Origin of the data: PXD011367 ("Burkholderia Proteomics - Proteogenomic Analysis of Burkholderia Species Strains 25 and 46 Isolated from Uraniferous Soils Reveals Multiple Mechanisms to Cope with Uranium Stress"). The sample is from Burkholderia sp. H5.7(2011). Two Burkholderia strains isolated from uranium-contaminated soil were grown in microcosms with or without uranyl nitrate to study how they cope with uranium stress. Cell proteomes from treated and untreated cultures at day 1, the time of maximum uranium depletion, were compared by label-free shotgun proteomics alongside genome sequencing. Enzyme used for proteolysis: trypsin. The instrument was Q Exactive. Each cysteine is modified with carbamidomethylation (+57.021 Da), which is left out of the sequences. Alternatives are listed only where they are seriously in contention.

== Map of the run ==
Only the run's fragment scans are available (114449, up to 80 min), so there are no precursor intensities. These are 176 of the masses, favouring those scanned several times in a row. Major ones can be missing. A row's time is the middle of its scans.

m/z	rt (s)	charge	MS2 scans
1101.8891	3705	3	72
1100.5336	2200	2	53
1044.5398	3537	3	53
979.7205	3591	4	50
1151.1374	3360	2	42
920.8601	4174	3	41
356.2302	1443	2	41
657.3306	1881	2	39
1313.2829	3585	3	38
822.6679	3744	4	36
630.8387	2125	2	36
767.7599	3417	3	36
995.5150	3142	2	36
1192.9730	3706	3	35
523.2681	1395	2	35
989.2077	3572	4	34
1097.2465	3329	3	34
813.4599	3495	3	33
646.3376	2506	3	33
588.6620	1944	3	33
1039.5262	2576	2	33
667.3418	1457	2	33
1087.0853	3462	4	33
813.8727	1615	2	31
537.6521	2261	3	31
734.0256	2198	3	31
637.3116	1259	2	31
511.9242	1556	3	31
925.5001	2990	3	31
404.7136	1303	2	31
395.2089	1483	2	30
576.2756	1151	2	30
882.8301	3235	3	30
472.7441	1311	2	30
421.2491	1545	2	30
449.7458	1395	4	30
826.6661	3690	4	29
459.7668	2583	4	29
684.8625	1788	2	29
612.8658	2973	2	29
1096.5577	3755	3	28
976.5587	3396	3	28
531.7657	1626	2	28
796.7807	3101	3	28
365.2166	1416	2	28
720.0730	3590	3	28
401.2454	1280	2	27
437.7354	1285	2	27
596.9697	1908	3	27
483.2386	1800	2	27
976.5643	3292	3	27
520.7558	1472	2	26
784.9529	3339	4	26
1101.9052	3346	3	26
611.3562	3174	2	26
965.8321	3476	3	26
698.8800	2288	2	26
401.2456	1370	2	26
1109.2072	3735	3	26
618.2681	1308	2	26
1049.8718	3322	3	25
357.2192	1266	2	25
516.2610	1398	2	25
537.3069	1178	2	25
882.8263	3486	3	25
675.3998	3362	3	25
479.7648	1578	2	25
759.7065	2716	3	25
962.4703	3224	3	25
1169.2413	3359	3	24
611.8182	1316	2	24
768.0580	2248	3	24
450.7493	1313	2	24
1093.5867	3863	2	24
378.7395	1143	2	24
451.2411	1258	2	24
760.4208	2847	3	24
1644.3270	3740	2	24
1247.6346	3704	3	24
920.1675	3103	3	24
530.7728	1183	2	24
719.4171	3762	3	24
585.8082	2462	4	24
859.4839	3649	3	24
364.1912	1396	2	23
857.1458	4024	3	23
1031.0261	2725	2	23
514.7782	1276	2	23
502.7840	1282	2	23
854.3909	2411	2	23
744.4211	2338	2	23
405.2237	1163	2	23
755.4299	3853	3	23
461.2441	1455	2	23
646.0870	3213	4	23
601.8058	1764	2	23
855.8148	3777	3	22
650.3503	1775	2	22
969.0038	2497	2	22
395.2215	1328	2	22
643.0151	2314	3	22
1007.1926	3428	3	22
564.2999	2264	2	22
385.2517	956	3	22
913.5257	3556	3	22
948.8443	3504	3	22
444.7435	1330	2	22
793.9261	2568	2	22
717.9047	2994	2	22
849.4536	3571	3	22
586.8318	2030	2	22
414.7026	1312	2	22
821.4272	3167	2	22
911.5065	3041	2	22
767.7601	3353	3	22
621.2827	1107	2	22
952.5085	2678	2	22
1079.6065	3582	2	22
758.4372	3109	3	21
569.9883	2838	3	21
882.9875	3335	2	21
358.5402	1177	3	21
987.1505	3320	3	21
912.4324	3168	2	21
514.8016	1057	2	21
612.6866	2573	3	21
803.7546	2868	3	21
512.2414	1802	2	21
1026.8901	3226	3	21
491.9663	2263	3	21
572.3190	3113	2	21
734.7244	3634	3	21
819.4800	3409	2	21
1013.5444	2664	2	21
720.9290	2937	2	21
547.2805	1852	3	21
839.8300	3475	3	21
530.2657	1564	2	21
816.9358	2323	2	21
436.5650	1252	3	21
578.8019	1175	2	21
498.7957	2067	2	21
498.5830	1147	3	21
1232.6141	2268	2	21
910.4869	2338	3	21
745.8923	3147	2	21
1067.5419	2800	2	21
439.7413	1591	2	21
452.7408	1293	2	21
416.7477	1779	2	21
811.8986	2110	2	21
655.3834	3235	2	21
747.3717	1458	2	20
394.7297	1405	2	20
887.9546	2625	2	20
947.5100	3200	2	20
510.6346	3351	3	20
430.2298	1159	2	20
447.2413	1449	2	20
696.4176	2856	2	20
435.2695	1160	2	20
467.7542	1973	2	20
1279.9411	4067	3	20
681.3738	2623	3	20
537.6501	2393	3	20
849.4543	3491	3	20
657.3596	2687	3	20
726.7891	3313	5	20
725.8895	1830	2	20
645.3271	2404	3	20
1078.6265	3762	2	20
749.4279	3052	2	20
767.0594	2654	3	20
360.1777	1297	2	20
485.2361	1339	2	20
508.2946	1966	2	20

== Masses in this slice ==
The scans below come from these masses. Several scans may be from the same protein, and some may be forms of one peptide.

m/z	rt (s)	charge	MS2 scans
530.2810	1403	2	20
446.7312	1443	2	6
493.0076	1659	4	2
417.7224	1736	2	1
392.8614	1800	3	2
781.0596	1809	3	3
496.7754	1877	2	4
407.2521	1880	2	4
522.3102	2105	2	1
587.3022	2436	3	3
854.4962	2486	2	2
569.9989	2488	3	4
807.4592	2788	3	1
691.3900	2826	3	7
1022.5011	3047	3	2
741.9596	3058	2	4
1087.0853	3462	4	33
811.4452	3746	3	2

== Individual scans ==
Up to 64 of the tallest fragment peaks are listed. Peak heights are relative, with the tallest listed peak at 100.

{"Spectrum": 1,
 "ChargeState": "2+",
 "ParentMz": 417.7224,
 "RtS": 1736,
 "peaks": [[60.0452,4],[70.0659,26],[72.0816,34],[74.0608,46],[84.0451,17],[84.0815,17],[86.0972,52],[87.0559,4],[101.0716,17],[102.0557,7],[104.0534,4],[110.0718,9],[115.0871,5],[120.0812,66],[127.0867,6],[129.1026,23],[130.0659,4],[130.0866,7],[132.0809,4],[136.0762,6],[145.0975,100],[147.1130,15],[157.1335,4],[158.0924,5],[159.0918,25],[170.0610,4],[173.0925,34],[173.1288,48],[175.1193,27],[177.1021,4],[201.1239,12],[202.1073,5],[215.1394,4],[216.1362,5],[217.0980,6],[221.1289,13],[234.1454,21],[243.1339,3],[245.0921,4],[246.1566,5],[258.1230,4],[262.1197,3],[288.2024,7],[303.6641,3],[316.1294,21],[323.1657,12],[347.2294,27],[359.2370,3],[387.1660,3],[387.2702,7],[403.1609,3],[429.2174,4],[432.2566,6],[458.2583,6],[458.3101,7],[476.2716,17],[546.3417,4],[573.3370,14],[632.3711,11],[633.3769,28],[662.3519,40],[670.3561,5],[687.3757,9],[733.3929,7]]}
Matched peaks:
a2	145.0975
Imm-L/I	86.0972
internal-LS-CO	173.1288
a1	74.0608
y5	662.3519
b2	173.0925
y3	347.2294
Imm-W	159.0918
y1-H2O	129.1026
internal-WE	316.1294
y2	234.1454
y4	476.2716
Imm-E-H2O	84.0451
Imm-K-NH3	84.0815
y1	147.1130
internal-LS	201.1239
y5-NH3++	323.1657
y6	733.3929
Imm-E	102.0557
y1-NH3	130.0866
y4-H2O	458.2583
y2-H2O	216.1362
internal-WEL	429.2174
Imm-S	60.0452
internal-AW	258.1230
internal-EL-CO	215.1394
internal-AWE	387.1660
internal-EL	243.1339
Interpretation: TAWELSK
ID confidence: near certain

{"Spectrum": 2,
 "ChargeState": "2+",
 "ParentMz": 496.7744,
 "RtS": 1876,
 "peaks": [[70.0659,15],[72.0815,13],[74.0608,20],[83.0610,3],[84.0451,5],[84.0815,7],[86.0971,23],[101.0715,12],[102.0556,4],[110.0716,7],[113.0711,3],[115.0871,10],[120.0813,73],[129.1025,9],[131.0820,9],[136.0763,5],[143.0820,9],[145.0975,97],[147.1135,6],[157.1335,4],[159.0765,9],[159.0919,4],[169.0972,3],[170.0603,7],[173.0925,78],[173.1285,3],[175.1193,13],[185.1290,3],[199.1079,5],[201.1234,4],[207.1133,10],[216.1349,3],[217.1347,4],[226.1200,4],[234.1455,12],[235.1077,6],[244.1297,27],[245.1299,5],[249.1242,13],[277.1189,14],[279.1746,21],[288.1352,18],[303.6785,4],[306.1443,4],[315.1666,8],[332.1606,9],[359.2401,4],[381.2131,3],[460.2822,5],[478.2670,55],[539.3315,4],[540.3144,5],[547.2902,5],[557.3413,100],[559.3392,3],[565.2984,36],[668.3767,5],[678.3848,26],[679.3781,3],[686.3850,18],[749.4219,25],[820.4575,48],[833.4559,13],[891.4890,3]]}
Matched peaks:
a2	145.0975
b2	173.0925
Imm-F	120.0813
y4	478.2670
y8	820.4575
y5	565.2984
b3	244.1297
y6	678.3848
y7	749.4219
Imm-L/I	86.0971
a1	74.0608
Imm-P	70.0659
y2	234.1455
internal-AA-CO	115.0871
internal-FS-CO	207.1133
y1-H2O	129.1025
internal-AA	143.0820
internal-SPF	332.1606
b4	315.1666
Imm-K-NH3	84.0815
y1	147.1135
internal-FS	235.1077
internal-PF	245.1299
y5-H2O	547.2902
internal-LS	201.1234
internal-PF-CO	217.1347
b3-H2O	226.1200
internal-AL-CO	157.1335
y9	891.4890
y3	381.2131
internal-LS-CO	173.1285
a3	216.1349
internal-AL	185.1290
Interpretation: TAAALSPFSK
ID confidence: near certain
Probably co-isolated: ASFEPTALR (2+, m/z 496.27): b2 159.0765, y1 175.1193, b3 306.1443, y3 359.2401, y5 557.3413, y6 686.3850, y7 833.4559

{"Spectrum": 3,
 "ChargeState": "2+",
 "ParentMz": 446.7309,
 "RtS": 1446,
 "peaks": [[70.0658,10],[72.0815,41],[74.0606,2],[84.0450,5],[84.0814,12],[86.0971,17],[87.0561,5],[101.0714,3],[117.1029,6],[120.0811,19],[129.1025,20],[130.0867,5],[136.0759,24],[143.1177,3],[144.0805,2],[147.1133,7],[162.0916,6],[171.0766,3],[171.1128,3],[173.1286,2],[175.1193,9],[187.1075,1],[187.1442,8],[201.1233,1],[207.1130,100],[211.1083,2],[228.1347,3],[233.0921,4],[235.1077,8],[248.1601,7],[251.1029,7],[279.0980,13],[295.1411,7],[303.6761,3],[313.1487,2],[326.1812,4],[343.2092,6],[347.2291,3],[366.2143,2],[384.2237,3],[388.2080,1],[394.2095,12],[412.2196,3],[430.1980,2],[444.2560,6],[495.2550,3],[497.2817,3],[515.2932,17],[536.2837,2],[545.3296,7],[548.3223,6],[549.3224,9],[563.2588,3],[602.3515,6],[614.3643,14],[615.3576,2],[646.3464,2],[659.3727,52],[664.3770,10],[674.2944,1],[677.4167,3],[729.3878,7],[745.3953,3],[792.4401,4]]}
Matched peaks:
Imm-V	72.0815
Imm-Y	136.0759
y5	515.2932
y6	614.3643
b2	279.0980
Imm-P	70.0658
y1	175.1193
y7	729.3878
a2	251.1029
y4	444.2560
y3	343.2092
y3-NH3	326.1812
y5-H2O	497.2817
Imm-T	74.0606
Interpretation: YDVATPAR
ID confidence: near certain
Probably co-isolated: SFGGPTVTK (2+, m/z 447.24): y1 147.1133, b2 235.1077, y2 248.1601, y3 347.2291, y5 545.3296, y6 602.3515, y7 659.3727

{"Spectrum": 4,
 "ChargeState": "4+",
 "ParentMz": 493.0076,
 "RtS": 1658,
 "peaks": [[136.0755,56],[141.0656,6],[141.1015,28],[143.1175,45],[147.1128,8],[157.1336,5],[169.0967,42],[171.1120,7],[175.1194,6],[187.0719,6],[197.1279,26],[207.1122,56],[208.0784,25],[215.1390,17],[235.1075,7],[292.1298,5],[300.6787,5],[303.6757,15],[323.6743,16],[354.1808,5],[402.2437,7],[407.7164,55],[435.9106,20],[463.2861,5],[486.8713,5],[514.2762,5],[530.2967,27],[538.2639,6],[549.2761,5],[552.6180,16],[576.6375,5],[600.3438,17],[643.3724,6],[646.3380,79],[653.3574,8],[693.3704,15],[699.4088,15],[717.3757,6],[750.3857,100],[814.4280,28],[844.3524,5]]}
Matched peaks:
y5	646.3380
y7++	407.7164
y7	814.4280
y5++	323.6743
y6	717.3757
y1	175.1194
y4	549.2761
Interpretation: VQNFVRQDAPPAPCLTR
ID confidence: very likely

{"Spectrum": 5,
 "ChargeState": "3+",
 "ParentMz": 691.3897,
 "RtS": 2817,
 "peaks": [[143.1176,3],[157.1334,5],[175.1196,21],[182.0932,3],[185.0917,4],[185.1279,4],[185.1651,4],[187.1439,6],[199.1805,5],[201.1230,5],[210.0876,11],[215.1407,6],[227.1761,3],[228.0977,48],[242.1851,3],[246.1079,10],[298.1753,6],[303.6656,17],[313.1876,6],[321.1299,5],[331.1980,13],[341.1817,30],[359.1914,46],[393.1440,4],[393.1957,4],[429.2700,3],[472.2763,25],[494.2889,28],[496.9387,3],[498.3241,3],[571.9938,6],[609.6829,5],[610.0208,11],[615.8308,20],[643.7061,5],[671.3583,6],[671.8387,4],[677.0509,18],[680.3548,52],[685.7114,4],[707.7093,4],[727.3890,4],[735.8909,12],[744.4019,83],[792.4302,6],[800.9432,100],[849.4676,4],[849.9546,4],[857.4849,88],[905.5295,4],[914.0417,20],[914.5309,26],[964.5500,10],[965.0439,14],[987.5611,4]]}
Matched peaks: nothing assigned
Interpretation: unassigned

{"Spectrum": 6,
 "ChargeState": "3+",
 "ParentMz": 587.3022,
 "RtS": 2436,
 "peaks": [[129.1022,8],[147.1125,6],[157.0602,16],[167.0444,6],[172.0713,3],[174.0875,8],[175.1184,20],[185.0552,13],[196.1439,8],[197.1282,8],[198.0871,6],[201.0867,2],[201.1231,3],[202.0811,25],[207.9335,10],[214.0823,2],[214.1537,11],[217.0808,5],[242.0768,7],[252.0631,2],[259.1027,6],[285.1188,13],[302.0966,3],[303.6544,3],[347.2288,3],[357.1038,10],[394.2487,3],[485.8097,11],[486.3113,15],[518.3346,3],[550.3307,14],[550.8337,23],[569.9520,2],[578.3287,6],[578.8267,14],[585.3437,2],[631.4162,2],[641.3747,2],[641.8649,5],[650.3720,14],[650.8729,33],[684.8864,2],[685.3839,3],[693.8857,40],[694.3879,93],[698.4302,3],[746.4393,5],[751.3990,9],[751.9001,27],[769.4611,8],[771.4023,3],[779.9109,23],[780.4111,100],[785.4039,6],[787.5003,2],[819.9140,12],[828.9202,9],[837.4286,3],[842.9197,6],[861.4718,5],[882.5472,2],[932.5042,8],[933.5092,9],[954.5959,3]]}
Matched peaks:
y13++	693.8857
b2	202.0811
y15++	779.9109
y1	175.1184
y10++	550.3307
y12++	650.3720
b2-NH3	185.0552
y9++	485.8097
b4-NH3	357.1038
y14++	751.3990
y7-NH3	769.4611
a2	174.0875
b3-NH3	242.0768
b3	259.1027
y15-NH3++	771.4023
y13-H2O++ isotope	685.3839
y6-NH3	698.4302
y5-NH3	585.3437
y8-NH3	882.5472
y13-H2O++	684.8864
Interpretation: SNGDSEAEALALASLRR
ID confidence: very likely

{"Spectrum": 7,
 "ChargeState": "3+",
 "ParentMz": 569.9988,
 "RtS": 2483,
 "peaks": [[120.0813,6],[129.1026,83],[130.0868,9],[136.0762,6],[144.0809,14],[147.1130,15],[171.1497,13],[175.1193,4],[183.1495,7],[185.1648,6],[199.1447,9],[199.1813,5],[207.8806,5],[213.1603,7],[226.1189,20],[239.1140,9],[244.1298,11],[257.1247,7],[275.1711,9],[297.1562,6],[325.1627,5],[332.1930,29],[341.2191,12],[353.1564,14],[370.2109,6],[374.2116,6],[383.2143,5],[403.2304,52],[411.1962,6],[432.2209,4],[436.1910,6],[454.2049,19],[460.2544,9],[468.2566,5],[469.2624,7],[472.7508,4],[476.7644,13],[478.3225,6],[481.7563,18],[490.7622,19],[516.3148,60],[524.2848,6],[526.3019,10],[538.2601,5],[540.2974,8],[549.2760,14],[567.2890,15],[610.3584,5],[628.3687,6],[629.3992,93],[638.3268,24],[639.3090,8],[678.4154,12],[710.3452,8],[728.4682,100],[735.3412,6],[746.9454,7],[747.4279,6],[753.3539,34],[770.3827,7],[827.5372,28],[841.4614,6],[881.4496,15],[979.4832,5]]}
Matched peaks:
y8	728.4682
y7	629.3992
y1-H2O	129.1026
y6	516.3148
y5	403.2304
b7	753.3539
y4	332.1930
y9	827.5372
b6	638.3268
b9++	490.7622
b4	454.2049
b9-H2O++	481.7563
b5	567.2890
y1	147.1130
b8	881.4496
b3	353.1564
b5-H2O	549.2760
internal-VV-CO	171.1497
y14++	678.4154
internal-DK	244.1298
internal-TH	239.1140
internal-VV	199.1447
y3	275.1711
y1-NH3	130.0868
b10++	540.2974
y15++	746.9454
internal-AGGA	257.1247
internal-VL	213.1603
b4-H2O	436.1910
b7-H2O	735.3412
internal-VL-CO	185.1648
y10++	478.3225
a3	325.1627
b8-H2O++	432.2209
Interpretation: (carb)-ATHTLADKVVLIAGGAK
ID confidence: very likely

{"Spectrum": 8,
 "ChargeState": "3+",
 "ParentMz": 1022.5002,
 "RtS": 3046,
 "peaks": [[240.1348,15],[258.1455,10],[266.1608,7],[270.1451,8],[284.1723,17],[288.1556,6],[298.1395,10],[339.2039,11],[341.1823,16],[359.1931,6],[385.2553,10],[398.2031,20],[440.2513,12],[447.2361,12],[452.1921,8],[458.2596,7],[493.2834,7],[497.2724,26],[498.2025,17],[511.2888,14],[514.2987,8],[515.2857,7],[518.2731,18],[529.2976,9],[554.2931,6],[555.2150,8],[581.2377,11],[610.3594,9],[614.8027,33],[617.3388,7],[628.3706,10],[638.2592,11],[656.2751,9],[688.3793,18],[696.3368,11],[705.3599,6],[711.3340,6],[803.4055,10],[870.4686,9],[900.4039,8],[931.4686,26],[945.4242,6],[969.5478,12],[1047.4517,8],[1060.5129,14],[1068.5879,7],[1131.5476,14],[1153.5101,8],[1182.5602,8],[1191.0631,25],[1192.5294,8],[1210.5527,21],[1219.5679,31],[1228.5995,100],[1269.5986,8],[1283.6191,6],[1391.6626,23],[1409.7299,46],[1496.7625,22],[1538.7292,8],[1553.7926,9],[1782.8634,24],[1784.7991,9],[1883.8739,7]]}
Matched peaks:
y12	1228.5995
y12++	614.8027
y23++	1219.5679
y9	931.4686
y22++	1191.0631
y16	1782.8634
y13	1391.6626
y23-H2O++	1210.5527
y4	518.2731
y6	688.3793
internal-PGPMD	498.2025
y2	284.1723
b3-H2O	240.1348
y10	1060.5129
b6-H2O	511.2888
y11	1131.5476
b5-H2O	440.2513
y3	447.2361
y13++	696.3368
b4-H2O	339.2039
internal-PAE	298.1395
b3	258.1455
y7	803.4055
b7	628.3706
b6	529.2976
b7-H2O	610.3594
internal-SVT-H2O	270.1451
y14	1538.7292
y5	617.3388
b5	458.2596
y17	1883.8739
y2-H2O	266.1608
b14	1283.6191
internal-SVT	288.1556
internal-SVTA	359.1931
Interpretation: GISVTAVGPGPMDTPFFYPAEGADAVAYHK
ID confidence: near certain

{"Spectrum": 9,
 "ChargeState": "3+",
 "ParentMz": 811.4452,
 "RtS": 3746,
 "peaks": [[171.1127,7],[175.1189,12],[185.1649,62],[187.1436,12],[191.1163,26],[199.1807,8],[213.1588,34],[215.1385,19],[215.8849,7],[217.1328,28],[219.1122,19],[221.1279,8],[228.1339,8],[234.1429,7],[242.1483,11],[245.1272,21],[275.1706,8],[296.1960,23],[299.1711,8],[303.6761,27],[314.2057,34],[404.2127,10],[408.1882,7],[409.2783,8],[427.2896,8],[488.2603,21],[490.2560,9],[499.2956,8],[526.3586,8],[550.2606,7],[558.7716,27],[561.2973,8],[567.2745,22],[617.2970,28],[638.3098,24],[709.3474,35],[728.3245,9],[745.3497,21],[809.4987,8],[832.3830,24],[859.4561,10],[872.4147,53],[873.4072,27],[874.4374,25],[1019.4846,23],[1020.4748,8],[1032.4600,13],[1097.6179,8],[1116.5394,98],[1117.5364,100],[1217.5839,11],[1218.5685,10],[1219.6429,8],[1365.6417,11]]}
Matched peaks:
y10 isotope	1117.5364
y10	1116.5394
a2	185.1649
y8	872.4147
y7	709.3474
b2	213.1588
b3	314.2057
internal-PF-CO	217.1328
y10++	558.7716
internal-AF-CO	191.1163
y6	638.3098
y9	1019.4846
b3-H2O	296.1960
y5	567.2745
internal-PF	245.1272
internal-AF	219.1122
internal-TL	215.1385
internal-TL-CO	187.1436
y11	1217.5839
internal-LGA	242.1483
y4	404.2127
b4-H2O	409.2783
b4	427.2896
b8-H2O	809.4987
b5	526.3586
y3	275.1706
internal-PFY	408.1882
internal-PFYAA	550.2606
internal-LG	171.1127
Interpretation: LVTLVTSLLGAFTPFYAAYEGAK
ID confidence: near certain

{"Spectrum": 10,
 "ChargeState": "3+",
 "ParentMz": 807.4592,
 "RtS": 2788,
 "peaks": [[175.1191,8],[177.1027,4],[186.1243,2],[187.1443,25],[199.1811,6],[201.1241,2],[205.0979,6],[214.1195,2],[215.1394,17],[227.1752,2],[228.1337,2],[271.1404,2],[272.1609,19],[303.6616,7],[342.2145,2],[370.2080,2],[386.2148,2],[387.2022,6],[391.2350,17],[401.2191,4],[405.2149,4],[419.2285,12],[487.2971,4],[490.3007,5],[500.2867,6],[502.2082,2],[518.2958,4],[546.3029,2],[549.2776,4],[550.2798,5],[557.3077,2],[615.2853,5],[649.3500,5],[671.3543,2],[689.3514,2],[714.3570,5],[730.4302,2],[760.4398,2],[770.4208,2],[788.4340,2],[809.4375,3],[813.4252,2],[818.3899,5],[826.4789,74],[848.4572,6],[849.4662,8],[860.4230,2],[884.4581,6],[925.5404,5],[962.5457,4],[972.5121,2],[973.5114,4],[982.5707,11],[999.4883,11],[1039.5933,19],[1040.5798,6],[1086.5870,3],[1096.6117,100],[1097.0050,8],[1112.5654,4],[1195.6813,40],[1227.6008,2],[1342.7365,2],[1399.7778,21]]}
Matched peaks: nothing assigned
Interpretation: unidentified
Seems to contain ions of: TIGFVGGGVPIEQALR (2+, m/z 807.46): y1 175.1191, b2 215.1394, b3 272.1609, b4 419.2285, y4 487.2971, b5 518.2958, b9 788.4340, y7 826.4789, y8 925.5404, y9 982.5707, y10 1039.5933, y11 1096.6117, y12 1195.6813, y14 1399.7778

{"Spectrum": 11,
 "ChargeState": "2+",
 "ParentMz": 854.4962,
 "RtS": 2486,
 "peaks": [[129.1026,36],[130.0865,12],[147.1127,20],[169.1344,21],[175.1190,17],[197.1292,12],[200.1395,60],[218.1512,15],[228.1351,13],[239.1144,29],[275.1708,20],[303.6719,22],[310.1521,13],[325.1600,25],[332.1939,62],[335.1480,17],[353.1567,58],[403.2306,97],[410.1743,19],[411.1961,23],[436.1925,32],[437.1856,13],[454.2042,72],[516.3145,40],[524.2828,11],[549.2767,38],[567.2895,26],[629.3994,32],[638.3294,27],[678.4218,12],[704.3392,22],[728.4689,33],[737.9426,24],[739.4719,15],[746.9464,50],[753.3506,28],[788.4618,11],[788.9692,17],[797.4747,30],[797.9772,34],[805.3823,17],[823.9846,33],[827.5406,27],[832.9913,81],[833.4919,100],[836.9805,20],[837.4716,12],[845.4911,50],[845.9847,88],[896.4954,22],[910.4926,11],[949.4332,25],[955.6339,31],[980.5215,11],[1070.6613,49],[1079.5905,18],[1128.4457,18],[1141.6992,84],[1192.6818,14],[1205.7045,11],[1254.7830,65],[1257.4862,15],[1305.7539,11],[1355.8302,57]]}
Same neutral mass as scan 7, at another charge and at about the same time. Recurring here: scan 7's y4, y5, y6, y7, y8, y9, y14++ and y15++.
Matched peaks:
y5	403.2306
p-NH3++	845.9847
y12	1141.6992
b4	454.2042
y13	1254.7830
y4	332.1939
y2-H2O	200.1395
b3	353.1567
y14	1355.8302
y15++	746.9464
p-H2O++	845.4911
y11	1070.6613
y6	516.3145
b5-H2O	549.2767
y1-H2O	129.1026
y16++ isotope	797.9772
y8	728.4689
b4-H2O	436.1925
y7	629.3994
y10	955.6339
y16++	797.4747
internal-TH	239.1144
b7	753.3506
b6	638.3294
y9	827.5406
b5	567.2895
a3	325.1600
y15-H2O++	737.9426
y1	147.1127
y3	275.1708
b10	1079.5905
y16-NH3++	788.9692
b3-H2O	335.1480
y2	218.1512
b11	1192.6818
y1-NH3	130.0865
y14++	678.4218
y16-H2O++	788.4618
b12	1305.7539
b9	980.5215
Interpretation: (carb)-ATHTLADKVVLIAGGAK
ID confidence: very likely

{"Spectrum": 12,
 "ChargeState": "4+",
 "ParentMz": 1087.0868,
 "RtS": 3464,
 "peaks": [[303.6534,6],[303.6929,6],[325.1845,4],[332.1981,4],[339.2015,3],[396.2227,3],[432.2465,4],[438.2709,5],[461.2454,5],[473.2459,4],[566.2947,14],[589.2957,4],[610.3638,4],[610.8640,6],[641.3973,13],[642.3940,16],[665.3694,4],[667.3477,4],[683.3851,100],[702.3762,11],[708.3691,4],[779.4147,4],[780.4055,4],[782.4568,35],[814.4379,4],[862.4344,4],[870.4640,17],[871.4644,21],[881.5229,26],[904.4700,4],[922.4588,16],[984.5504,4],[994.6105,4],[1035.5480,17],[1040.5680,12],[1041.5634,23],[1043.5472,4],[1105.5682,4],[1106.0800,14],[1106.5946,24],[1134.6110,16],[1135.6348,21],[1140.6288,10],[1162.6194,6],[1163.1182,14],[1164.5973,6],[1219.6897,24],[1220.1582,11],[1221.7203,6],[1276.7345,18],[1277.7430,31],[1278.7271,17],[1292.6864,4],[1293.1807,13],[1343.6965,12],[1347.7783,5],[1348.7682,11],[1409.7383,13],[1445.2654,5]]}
Matched peaks: nothing assigned
Interpretation: not identified

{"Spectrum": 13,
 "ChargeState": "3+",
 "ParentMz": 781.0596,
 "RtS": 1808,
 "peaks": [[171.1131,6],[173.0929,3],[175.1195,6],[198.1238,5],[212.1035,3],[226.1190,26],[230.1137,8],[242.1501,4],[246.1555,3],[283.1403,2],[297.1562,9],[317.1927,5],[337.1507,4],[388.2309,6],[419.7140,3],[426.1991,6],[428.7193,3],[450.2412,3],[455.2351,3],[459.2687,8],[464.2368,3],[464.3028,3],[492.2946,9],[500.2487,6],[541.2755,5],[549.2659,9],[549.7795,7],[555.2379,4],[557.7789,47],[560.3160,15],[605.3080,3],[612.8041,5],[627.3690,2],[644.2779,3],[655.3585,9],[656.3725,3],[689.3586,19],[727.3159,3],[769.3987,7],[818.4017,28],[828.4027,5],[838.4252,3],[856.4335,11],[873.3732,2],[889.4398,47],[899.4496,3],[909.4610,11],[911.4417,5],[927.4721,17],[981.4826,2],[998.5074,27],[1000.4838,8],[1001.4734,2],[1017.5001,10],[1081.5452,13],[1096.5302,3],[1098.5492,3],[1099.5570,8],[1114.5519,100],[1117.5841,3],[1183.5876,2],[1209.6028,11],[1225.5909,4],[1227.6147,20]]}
Matched peaks:
y11	1114.5519
y11++	557.7789
y9	889.4398
y8	818.4017
b10	998.5074
internal-QP	226.1190
b12	1227.6147
y7	689.3586
b9	927.4721
y6	560.3160
b11-H2O	1081.5452
b12-H2O	1209.6028
b8	856.4335
b9-H2O	909.4610
y10	1017.5001
internal-PQA	297.1562
y11-NH3++	549.2659
b5	492.2946
b6	655.3585
internal-TQ	230.1137
y5	459.2687
b11	1099.5570
b7	769.3987
b2	171.1131
y1	175.1195
y4	388.2309
internal-PQAE	426.1991
y10-H2O++	500.2487
y12-H2O++	612.8041
internal-QP-CO	198.1238
b11-H2O++	541.2755
y3	317.1927
b3	242.1501
y12-NH3	1225.5909
internal-PQAEE	555.2379
y2	246.1555
b8-H2O	838.4252
internal-AT	173.0929
internal-TQ-H2O	212.1035
b9++	464.2368
b12-H2O++	605.3080
y11-H2O	1096.5302
b8-H2O++	419.7140
b9-H2O++	455.2351
b8++	428.7193
b10-NH3	981.4826
Interpretation: AVAIHYNSAATQPQAEETAAAAR
ID confidence: near certain

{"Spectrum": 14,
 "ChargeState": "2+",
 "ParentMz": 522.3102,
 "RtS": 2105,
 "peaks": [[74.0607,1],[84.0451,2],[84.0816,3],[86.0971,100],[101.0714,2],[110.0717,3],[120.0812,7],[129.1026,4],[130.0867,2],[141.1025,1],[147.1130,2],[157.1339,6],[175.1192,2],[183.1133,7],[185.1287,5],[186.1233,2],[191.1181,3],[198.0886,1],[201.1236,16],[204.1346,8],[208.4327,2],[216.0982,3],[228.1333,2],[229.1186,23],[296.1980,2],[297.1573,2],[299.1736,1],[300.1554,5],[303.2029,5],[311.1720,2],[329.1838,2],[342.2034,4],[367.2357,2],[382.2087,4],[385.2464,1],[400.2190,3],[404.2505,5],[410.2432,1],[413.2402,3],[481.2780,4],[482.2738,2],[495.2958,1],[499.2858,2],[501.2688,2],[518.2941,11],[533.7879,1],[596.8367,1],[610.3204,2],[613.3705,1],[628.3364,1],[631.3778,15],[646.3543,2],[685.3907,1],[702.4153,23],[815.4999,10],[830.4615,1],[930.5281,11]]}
Matched peaks:
Imm-L/I	86.0971
y7	702.4153
b2	229.1186
a2	201.1236
y6	631.3778
y9	930.5281
y5	518.2941
y8	815.4999
y2	204.1346
internal-IA-CO	157.1339
y3	303.2029
y4	404.2505
internal-IA	185.1287
internal-DIA	300.1554
y1-H2O	129.1026
b3	342.2034
internal-AINT	400.2190
internal-NT	216.0982
b4	413.2402
Imm-K-NH3	84.0816
y1	147.1130
internal-INT	329.1838
internal-INT-H2O	311.1720
y5-NH3	501.2688
y1-NH3	130.0867
internal-IN	228.1333
y2-H2O	186.1233
internal-NT-H2O	198.0886
internal-AIN	299.1736
a4	385.2464
Imm-T	74.0607
y7-NH3	685.3907
y6-H2O	613.3705
Interpretation: IDIAINTVGK
ID confidence: near certain

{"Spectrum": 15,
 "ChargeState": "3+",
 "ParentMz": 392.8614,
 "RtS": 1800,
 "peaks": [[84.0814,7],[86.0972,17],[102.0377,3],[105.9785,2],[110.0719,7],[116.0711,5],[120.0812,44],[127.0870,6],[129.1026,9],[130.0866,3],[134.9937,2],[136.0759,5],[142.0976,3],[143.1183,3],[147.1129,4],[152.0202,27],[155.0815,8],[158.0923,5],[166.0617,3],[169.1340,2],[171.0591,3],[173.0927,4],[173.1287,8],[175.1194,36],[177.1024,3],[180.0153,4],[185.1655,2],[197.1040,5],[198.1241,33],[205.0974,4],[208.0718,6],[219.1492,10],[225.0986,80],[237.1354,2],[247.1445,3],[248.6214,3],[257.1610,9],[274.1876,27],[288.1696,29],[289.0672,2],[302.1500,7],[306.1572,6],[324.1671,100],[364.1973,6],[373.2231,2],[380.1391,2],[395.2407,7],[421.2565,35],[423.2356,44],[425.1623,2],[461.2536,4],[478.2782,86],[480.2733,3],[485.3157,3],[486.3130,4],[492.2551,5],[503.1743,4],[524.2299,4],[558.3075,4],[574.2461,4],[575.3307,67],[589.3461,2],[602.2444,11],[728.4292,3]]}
Matched peaks: nothing assigned
Interpretation: unassigned

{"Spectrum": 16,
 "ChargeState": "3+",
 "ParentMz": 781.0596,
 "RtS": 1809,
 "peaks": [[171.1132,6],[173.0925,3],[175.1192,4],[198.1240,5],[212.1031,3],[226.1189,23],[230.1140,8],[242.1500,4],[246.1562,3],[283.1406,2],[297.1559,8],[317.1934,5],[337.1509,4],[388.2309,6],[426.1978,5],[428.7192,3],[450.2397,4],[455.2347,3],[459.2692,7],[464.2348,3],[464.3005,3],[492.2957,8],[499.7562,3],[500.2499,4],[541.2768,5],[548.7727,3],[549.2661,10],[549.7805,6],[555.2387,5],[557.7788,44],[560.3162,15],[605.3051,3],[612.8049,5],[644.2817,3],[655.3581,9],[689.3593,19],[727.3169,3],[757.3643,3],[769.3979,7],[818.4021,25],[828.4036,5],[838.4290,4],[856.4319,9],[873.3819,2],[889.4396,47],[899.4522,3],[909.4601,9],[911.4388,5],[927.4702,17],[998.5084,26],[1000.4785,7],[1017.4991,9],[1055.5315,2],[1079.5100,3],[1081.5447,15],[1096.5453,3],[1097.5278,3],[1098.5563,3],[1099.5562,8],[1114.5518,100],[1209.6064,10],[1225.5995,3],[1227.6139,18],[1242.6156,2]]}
The same precursor as scan 13 and at about the same time. The peaks in common include scan 13's y5, y6, y7, y8, y9, y10, y11 and y11++.
Matched peaks:
y11	1114.5518
y9	889.4396
y11++	557.7788
b10	998.5084
y8	818.4021
internal-QP	226.1189
y7	689.3593
b12	1227.6139
b9	927.4702
y6	560.3162
b11-H2O	1081.5447
b12-H2O	1209.6064
y11-NH3++	549.2661
y10	1017.4991
b9-H2O	909.4601
b8	856.4319
b6	655.3581
b5	492.2957
internal-PQA	297.1559
internal-TQ	230.1140
b11	1099.5562
b7	769.3979
y5	459.2692
y10-NH3	1000.4785
y4	388.2309
b2	171.1132
y12-H2O++	612.8049
y3	317.1934
internal-PQAE	426.1978
internal-QP-CO	198.1240
internal-PQAEE	555.2387
b11-H2O++	541.2768
b3	242.1500
y1	175.1192
b8-H2O	838.4290
y10-H2O++	500.2499
b12-H2O++	605.3051
y2	246.1562
b9-H2O++	455.2347
internal-TQ-H2O	212.1031
b8++	428.7192
y11-H2O	1096.5453
y11-NH3	1097.5278
b10++	499.7562
a5	464.3005
b9++	464.2348
internal-AT	173.0925
y11-H2O++	548.7727
y12	1242.6156
Interpretation: AVAIHYNSAATQPQAEETAAAAR
ID confidence: near certain

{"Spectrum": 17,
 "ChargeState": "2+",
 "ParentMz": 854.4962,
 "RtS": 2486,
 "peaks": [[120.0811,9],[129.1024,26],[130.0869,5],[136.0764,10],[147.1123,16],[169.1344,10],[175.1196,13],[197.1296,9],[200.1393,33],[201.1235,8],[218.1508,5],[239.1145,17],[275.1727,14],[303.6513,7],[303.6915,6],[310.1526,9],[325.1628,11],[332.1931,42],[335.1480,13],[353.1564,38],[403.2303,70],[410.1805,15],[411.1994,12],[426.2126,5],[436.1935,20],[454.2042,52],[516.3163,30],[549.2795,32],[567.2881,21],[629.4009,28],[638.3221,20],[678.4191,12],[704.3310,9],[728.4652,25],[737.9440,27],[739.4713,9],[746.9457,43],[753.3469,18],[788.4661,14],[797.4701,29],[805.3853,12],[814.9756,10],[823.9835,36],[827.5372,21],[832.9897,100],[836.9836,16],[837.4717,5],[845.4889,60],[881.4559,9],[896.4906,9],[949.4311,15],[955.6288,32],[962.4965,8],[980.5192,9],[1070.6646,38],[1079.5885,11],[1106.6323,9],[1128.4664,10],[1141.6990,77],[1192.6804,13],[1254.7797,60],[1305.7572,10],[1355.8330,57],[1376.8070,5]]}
The same precursor as scan 11 and at about the same time. The peaks in common include that scan's y10, y11, y12, y13, y14, y14++, y15++ and y16++.
Matched peaks:
y12	1141.6990
y5	403.2303
p-H2O++	845.4889
y13	1254.7797
y14	1355.8330
b4	454.2042
y15++	746.9457
y4	332.1931
b3	353.1564
y11	1070.6646
y2-H2O	200.1393
b5-H2O	549.2795
y10	955.6288
y6	516.3163
y16++	797.4701
y7	629.4009
y15-H2O++	737.9440
y1-H2O	129.1024
y8	728.4652
b5	567.2881
y9	827.5372
b4-H2O	436.1935
b6	638.3221
b7	753.3469
internal-TH	239.1145
y1	147.1123
y3	275.1727
y16-H2O++	788.4661
b3-H2O	335.1480
b11	1192.6804
y14++	678.4191
a3	325.1628
b10	1079.5885
b12	1305.7572
b9	980.5192
b8	881.4559
b9-H2O	962.4965
y2-NH3	201.1235
y2	218.1508
y1-NH3	130.0869
a4	426.2126
b13	1376.8070
Interpretation: (carb)-ATHTLADKVVLIAGGAK
ID confidence: very likely

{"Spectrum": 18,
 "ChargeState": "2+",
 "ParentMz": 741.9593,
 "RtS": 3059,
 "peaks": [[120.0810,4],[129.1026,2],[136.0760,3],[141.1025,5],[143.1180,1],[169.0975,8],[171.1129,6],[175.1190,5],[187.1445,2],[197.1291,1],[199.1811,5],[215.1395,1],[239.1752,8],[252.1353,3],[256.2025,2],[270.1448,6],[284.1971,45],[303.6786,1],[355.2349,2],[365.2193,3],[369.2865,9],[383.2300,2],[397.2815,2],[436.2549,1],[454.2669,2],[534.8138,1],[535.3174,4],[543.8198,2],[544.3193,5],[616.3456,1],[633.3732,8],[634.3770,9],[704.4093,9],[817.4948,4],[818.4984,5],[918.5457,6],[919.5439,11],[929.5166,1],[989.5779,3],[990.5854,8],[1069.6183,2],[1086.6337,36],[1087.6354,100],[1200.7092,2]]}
Matched peaks:
b3	284.1971
y10	1086.6337
a4	369.2865
y6	704.4093
y5	633.3732
y8	918.5457
internal-PAT	270.1448
b2	171.1129
y1	175.1190
y7	817.4948
y9	989.5779
internal-PAT-H2O	252.1353
Imm-Y	136.0760
internal-PATIA	454.2669
a3	256.2025
y10++	543.8198
internal-IPAT	383.2300
b4	397.2815
a2	143.1180
y5-NH3	616.3456
y10-H2O++	534.8138
Interpretation: LGLIPATIAPYVVR
ID confidence: near certain

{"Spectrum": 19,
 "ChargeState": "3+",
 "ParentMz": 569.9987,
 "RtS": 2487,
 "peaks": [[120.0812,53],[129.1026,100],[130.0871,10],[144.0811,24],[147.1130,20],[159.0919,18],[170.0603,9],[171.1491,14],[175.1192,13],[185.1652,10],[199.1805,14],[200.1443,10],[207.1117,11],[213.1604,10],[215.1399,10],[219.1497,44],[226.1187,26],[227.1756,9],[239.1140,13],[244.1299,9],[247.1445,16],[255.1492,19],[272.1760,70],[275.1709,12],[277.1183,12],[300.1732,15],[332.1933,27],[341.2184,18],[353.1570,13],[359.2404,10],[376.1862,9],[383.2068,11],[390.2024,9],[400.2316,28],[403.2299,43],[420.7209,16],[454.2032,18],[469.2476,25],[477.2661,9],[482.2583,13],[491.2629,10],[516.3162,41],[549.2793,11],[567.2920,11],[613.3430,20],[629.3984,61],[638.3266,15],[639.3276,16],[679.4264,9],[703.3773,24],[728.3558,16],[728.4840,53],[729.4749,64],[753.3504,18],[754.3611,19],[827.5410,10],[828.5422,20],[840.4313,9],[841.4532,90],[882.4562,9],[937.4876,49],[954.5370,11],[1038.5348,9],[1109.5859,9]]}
The same precursor as scan 7 and at about the same time. The peaks in common include scan 7's b7, y1, y3, y4, y5, y6, y7 and y9.
Matched peaks:
y1-H2O	129.1026
y7	629.3984
y5	403.2299
y6	516.3162
y4	332.1933
y1	147.1130
b4	454.2032
b7	753.3504
b6	638.3266
b3	353.1570
y3	275.1709
b5	567.2920
b5-H2O	549.2793
y9	827.5410
y1-NH3	130.0871
Interpretation: (carb)-ATHTLADKVVLIAGGAK
ID confidence: likely

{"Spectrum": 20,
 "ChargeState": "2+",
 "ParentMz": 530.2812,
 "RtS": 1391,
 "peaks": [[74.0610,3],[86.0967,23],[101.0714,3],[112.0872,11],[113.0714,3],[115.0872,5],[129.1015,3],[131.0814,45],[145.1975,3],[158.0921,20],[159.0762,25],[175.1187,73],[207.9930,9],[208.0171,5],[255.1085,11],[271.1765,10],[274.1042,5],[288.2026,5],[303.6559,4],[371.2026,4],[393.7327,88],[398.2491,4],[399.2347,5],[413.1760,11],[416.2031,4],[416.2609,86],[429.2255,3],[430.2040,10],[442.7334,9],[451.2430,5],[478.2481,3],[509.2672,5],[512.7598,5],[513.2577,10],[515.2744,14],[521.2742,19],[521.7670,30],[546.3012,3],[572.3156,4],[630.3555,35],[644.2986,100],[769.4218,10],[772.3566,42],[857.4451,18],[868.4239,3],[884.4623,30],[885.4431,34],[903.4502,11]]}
Matched peaks: nothing assigned
Interpretation: no reliable match

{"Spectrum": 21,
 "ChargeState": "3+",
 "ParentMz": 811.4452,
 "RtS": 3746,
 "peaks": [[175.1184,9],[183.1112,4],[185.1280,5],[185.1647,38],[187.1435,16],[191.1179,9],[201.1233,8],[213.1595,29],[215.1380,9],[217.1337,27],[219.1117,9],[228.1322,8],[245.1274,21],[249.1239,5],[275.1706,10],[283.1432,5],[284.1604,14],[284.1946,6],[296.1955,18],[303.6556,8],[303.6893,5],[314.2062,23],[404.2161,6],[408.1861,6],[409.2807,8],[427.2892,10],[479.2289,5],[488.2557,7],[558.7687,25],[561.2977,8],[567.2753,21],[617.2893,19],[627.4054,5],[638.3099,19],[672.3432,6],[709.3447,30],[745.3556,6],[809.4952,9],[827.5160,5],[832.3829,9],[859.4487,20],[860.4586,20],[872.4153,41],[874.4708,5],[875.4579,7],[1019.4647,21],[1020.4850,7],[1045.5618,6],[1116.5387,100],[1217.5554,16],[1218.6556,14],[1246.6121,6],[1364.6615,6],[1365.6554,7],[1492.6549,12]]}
Same precursor as scan 9 and at about the same time. The peaks in common include that scan's y4, y5, y6, y7, y8, y9, y10 and y10++.
Matched peaks:
y10	1116.5387
y8	872.4153
a2	185.1647
y7	709.3447
b2	213.1595
internal-PF-CO	217.1337
y10++	558.7687
b3	314.2062
y9	1019.4647
internal-PF	245.1274
y5	567.2753
y6	638.3099
b3-H2O	296.1955
internal-TL-CO	187.1435
b4	427.2892
y3	275.1706
internal-AF-CO	191.1179
internal-TL	215.1380
internal-AF	219.1117
y2-NH3	201.1233
b4-H2O	409.2807
y12 isotope	1365.6554
y4	404.2161
internal-LLG	284.1946
y12	1364.6615
internal-FT	249.1239
b8	827.5160
internal-PFYA	479.2289
b6	627.4054
Interpretation: LVTLVTSLLGAFTPFYAAYEGAK
ID confidence: near certain

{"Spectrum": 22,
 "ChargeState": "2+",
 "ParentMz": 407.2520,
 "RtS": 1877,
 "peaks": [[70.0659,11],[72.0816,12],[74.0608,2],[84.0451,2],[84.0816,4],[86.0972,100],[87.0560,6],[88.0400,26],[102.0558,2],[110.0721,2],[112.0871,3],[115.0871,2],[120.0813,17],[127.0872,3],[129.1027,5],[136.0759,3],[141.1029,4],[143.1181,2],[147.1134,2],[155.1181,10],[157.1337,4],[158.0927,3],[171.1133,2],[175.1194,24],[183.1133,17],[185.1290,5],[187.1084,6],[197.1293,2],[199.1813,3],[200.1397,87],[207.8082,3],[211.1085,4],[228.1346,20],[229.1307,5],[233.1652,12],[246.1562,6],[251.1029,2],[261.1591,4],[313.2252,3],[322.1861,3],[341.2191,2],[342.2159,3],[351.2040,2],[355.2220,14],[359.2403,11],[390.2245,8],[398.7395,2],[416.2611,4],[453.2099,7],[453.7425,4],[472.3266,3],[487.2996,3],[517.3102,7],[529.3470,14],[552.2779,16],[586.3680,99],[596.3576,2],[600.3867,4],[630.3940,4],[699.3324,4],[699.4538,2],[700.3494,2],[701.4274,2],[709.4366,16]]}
Matched peaks:
Imm-L/I	86.0972
y6	586.3680
a2	200.1397
y1	175.1194
b2	228.1346
y5	529.3470
y3	359.2403
a1	87.0560
y2	246.1562
y2-NH3	229.1307
b2-NH3	211.1085
y3-NH3	342.2159
y1-NH3	158.0927
y4	472.3266
Imm-R-NH3	112.0871
internal-LG-CO	143.1181
internal-LG	171.1133
internal-LGGL	341.2191
p-NH3++	398.7395
y7	699.4538
Interpretation: NLGGLIAR
ID confidence: near certain
Probably co-isolated: LAITGAIR (2+, m/z 407.76): b2 185.1290, y4 416.2611, y5 517.3102, y6 630.3940, y7 701.4274

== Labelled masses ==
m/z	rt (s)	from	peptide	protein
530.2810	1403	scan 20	unlabelled	-
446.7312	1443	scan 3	YDVATPAR	pip
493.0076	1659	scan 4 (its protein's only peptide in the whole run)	VQNFVRQDAPPAPCLTR	OmpR/PhoB-type domain-containing protein (A0AA88ZA01) (rests on one peptide)
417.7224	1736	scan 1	TAWELSK	pip
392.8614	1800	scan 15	unlabelled	-
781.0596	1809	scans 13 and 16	AVAIHYNSAATQPQAEETAAAAR	a variant or close relative of Short-chain dehydrogenase (A0A119MRG8)
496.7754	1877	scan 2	TAAALSPFSK	Short-chain dehydrogenase (A0A119MRG8)
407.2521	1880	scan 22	NLGGLIAR	Short-chain dehydrogenase (A0A119MRG8)
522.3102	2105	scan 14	IDIAINTVGK	Short-chain dehydrogenase (A0A119MRG8)
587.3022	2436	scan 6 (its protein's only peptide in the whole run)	SNGDSEAEALALASLRR	Energy transducer TonB (A0A0J5WMN1) (rests on one peptide)
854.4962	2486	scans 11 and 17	(carb)-ATHTLADKVVLIAGGAK	Short-chain dehydrogenase (A0A119MRG8)
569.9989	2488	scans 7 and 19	(carb)-ATHTLADKVVLIAGGAK	Short-chain dehydrogenase (A0A119MRG8)
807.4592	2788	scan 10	unlabelled	-
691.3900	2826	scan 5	unlabelled	-
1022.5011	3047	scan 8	GISVTAVGPGPMDTPFFYPAEGADAVAYHK	Short-chain dehydrogenase (A0A119MRG8)
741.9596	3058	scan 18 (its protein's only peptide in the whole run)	LGLIPATIAPYVVR	Enoyl-CoA hydratase/isomerase family protein (A0AA88Z028) (rests on one peptide)
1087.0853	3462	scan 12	unlabelled	-
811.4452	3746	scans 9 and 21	LVTLVTSLLGAFTPFYAAYEGAK	Short-chain dehydrogenase (A0A119MRG8)

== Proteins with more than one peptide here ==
- Scans 1 and 3: 2 peptides of Proline iminopeptidase (pip, A0AAQ1YS70, Burkholderia cepacia). These scans cover residues 261-275 of its 310 residues.
- Scans 2, 7, 8, 9, 11, 13, 14, 16, 17, 21 and 22: 7 peptides of Short-chain dehydrogenase (WL73_07285, A0A119MRG8, Burkholderia ubonensis) or of its close relatives. Scan 19 may belong here too.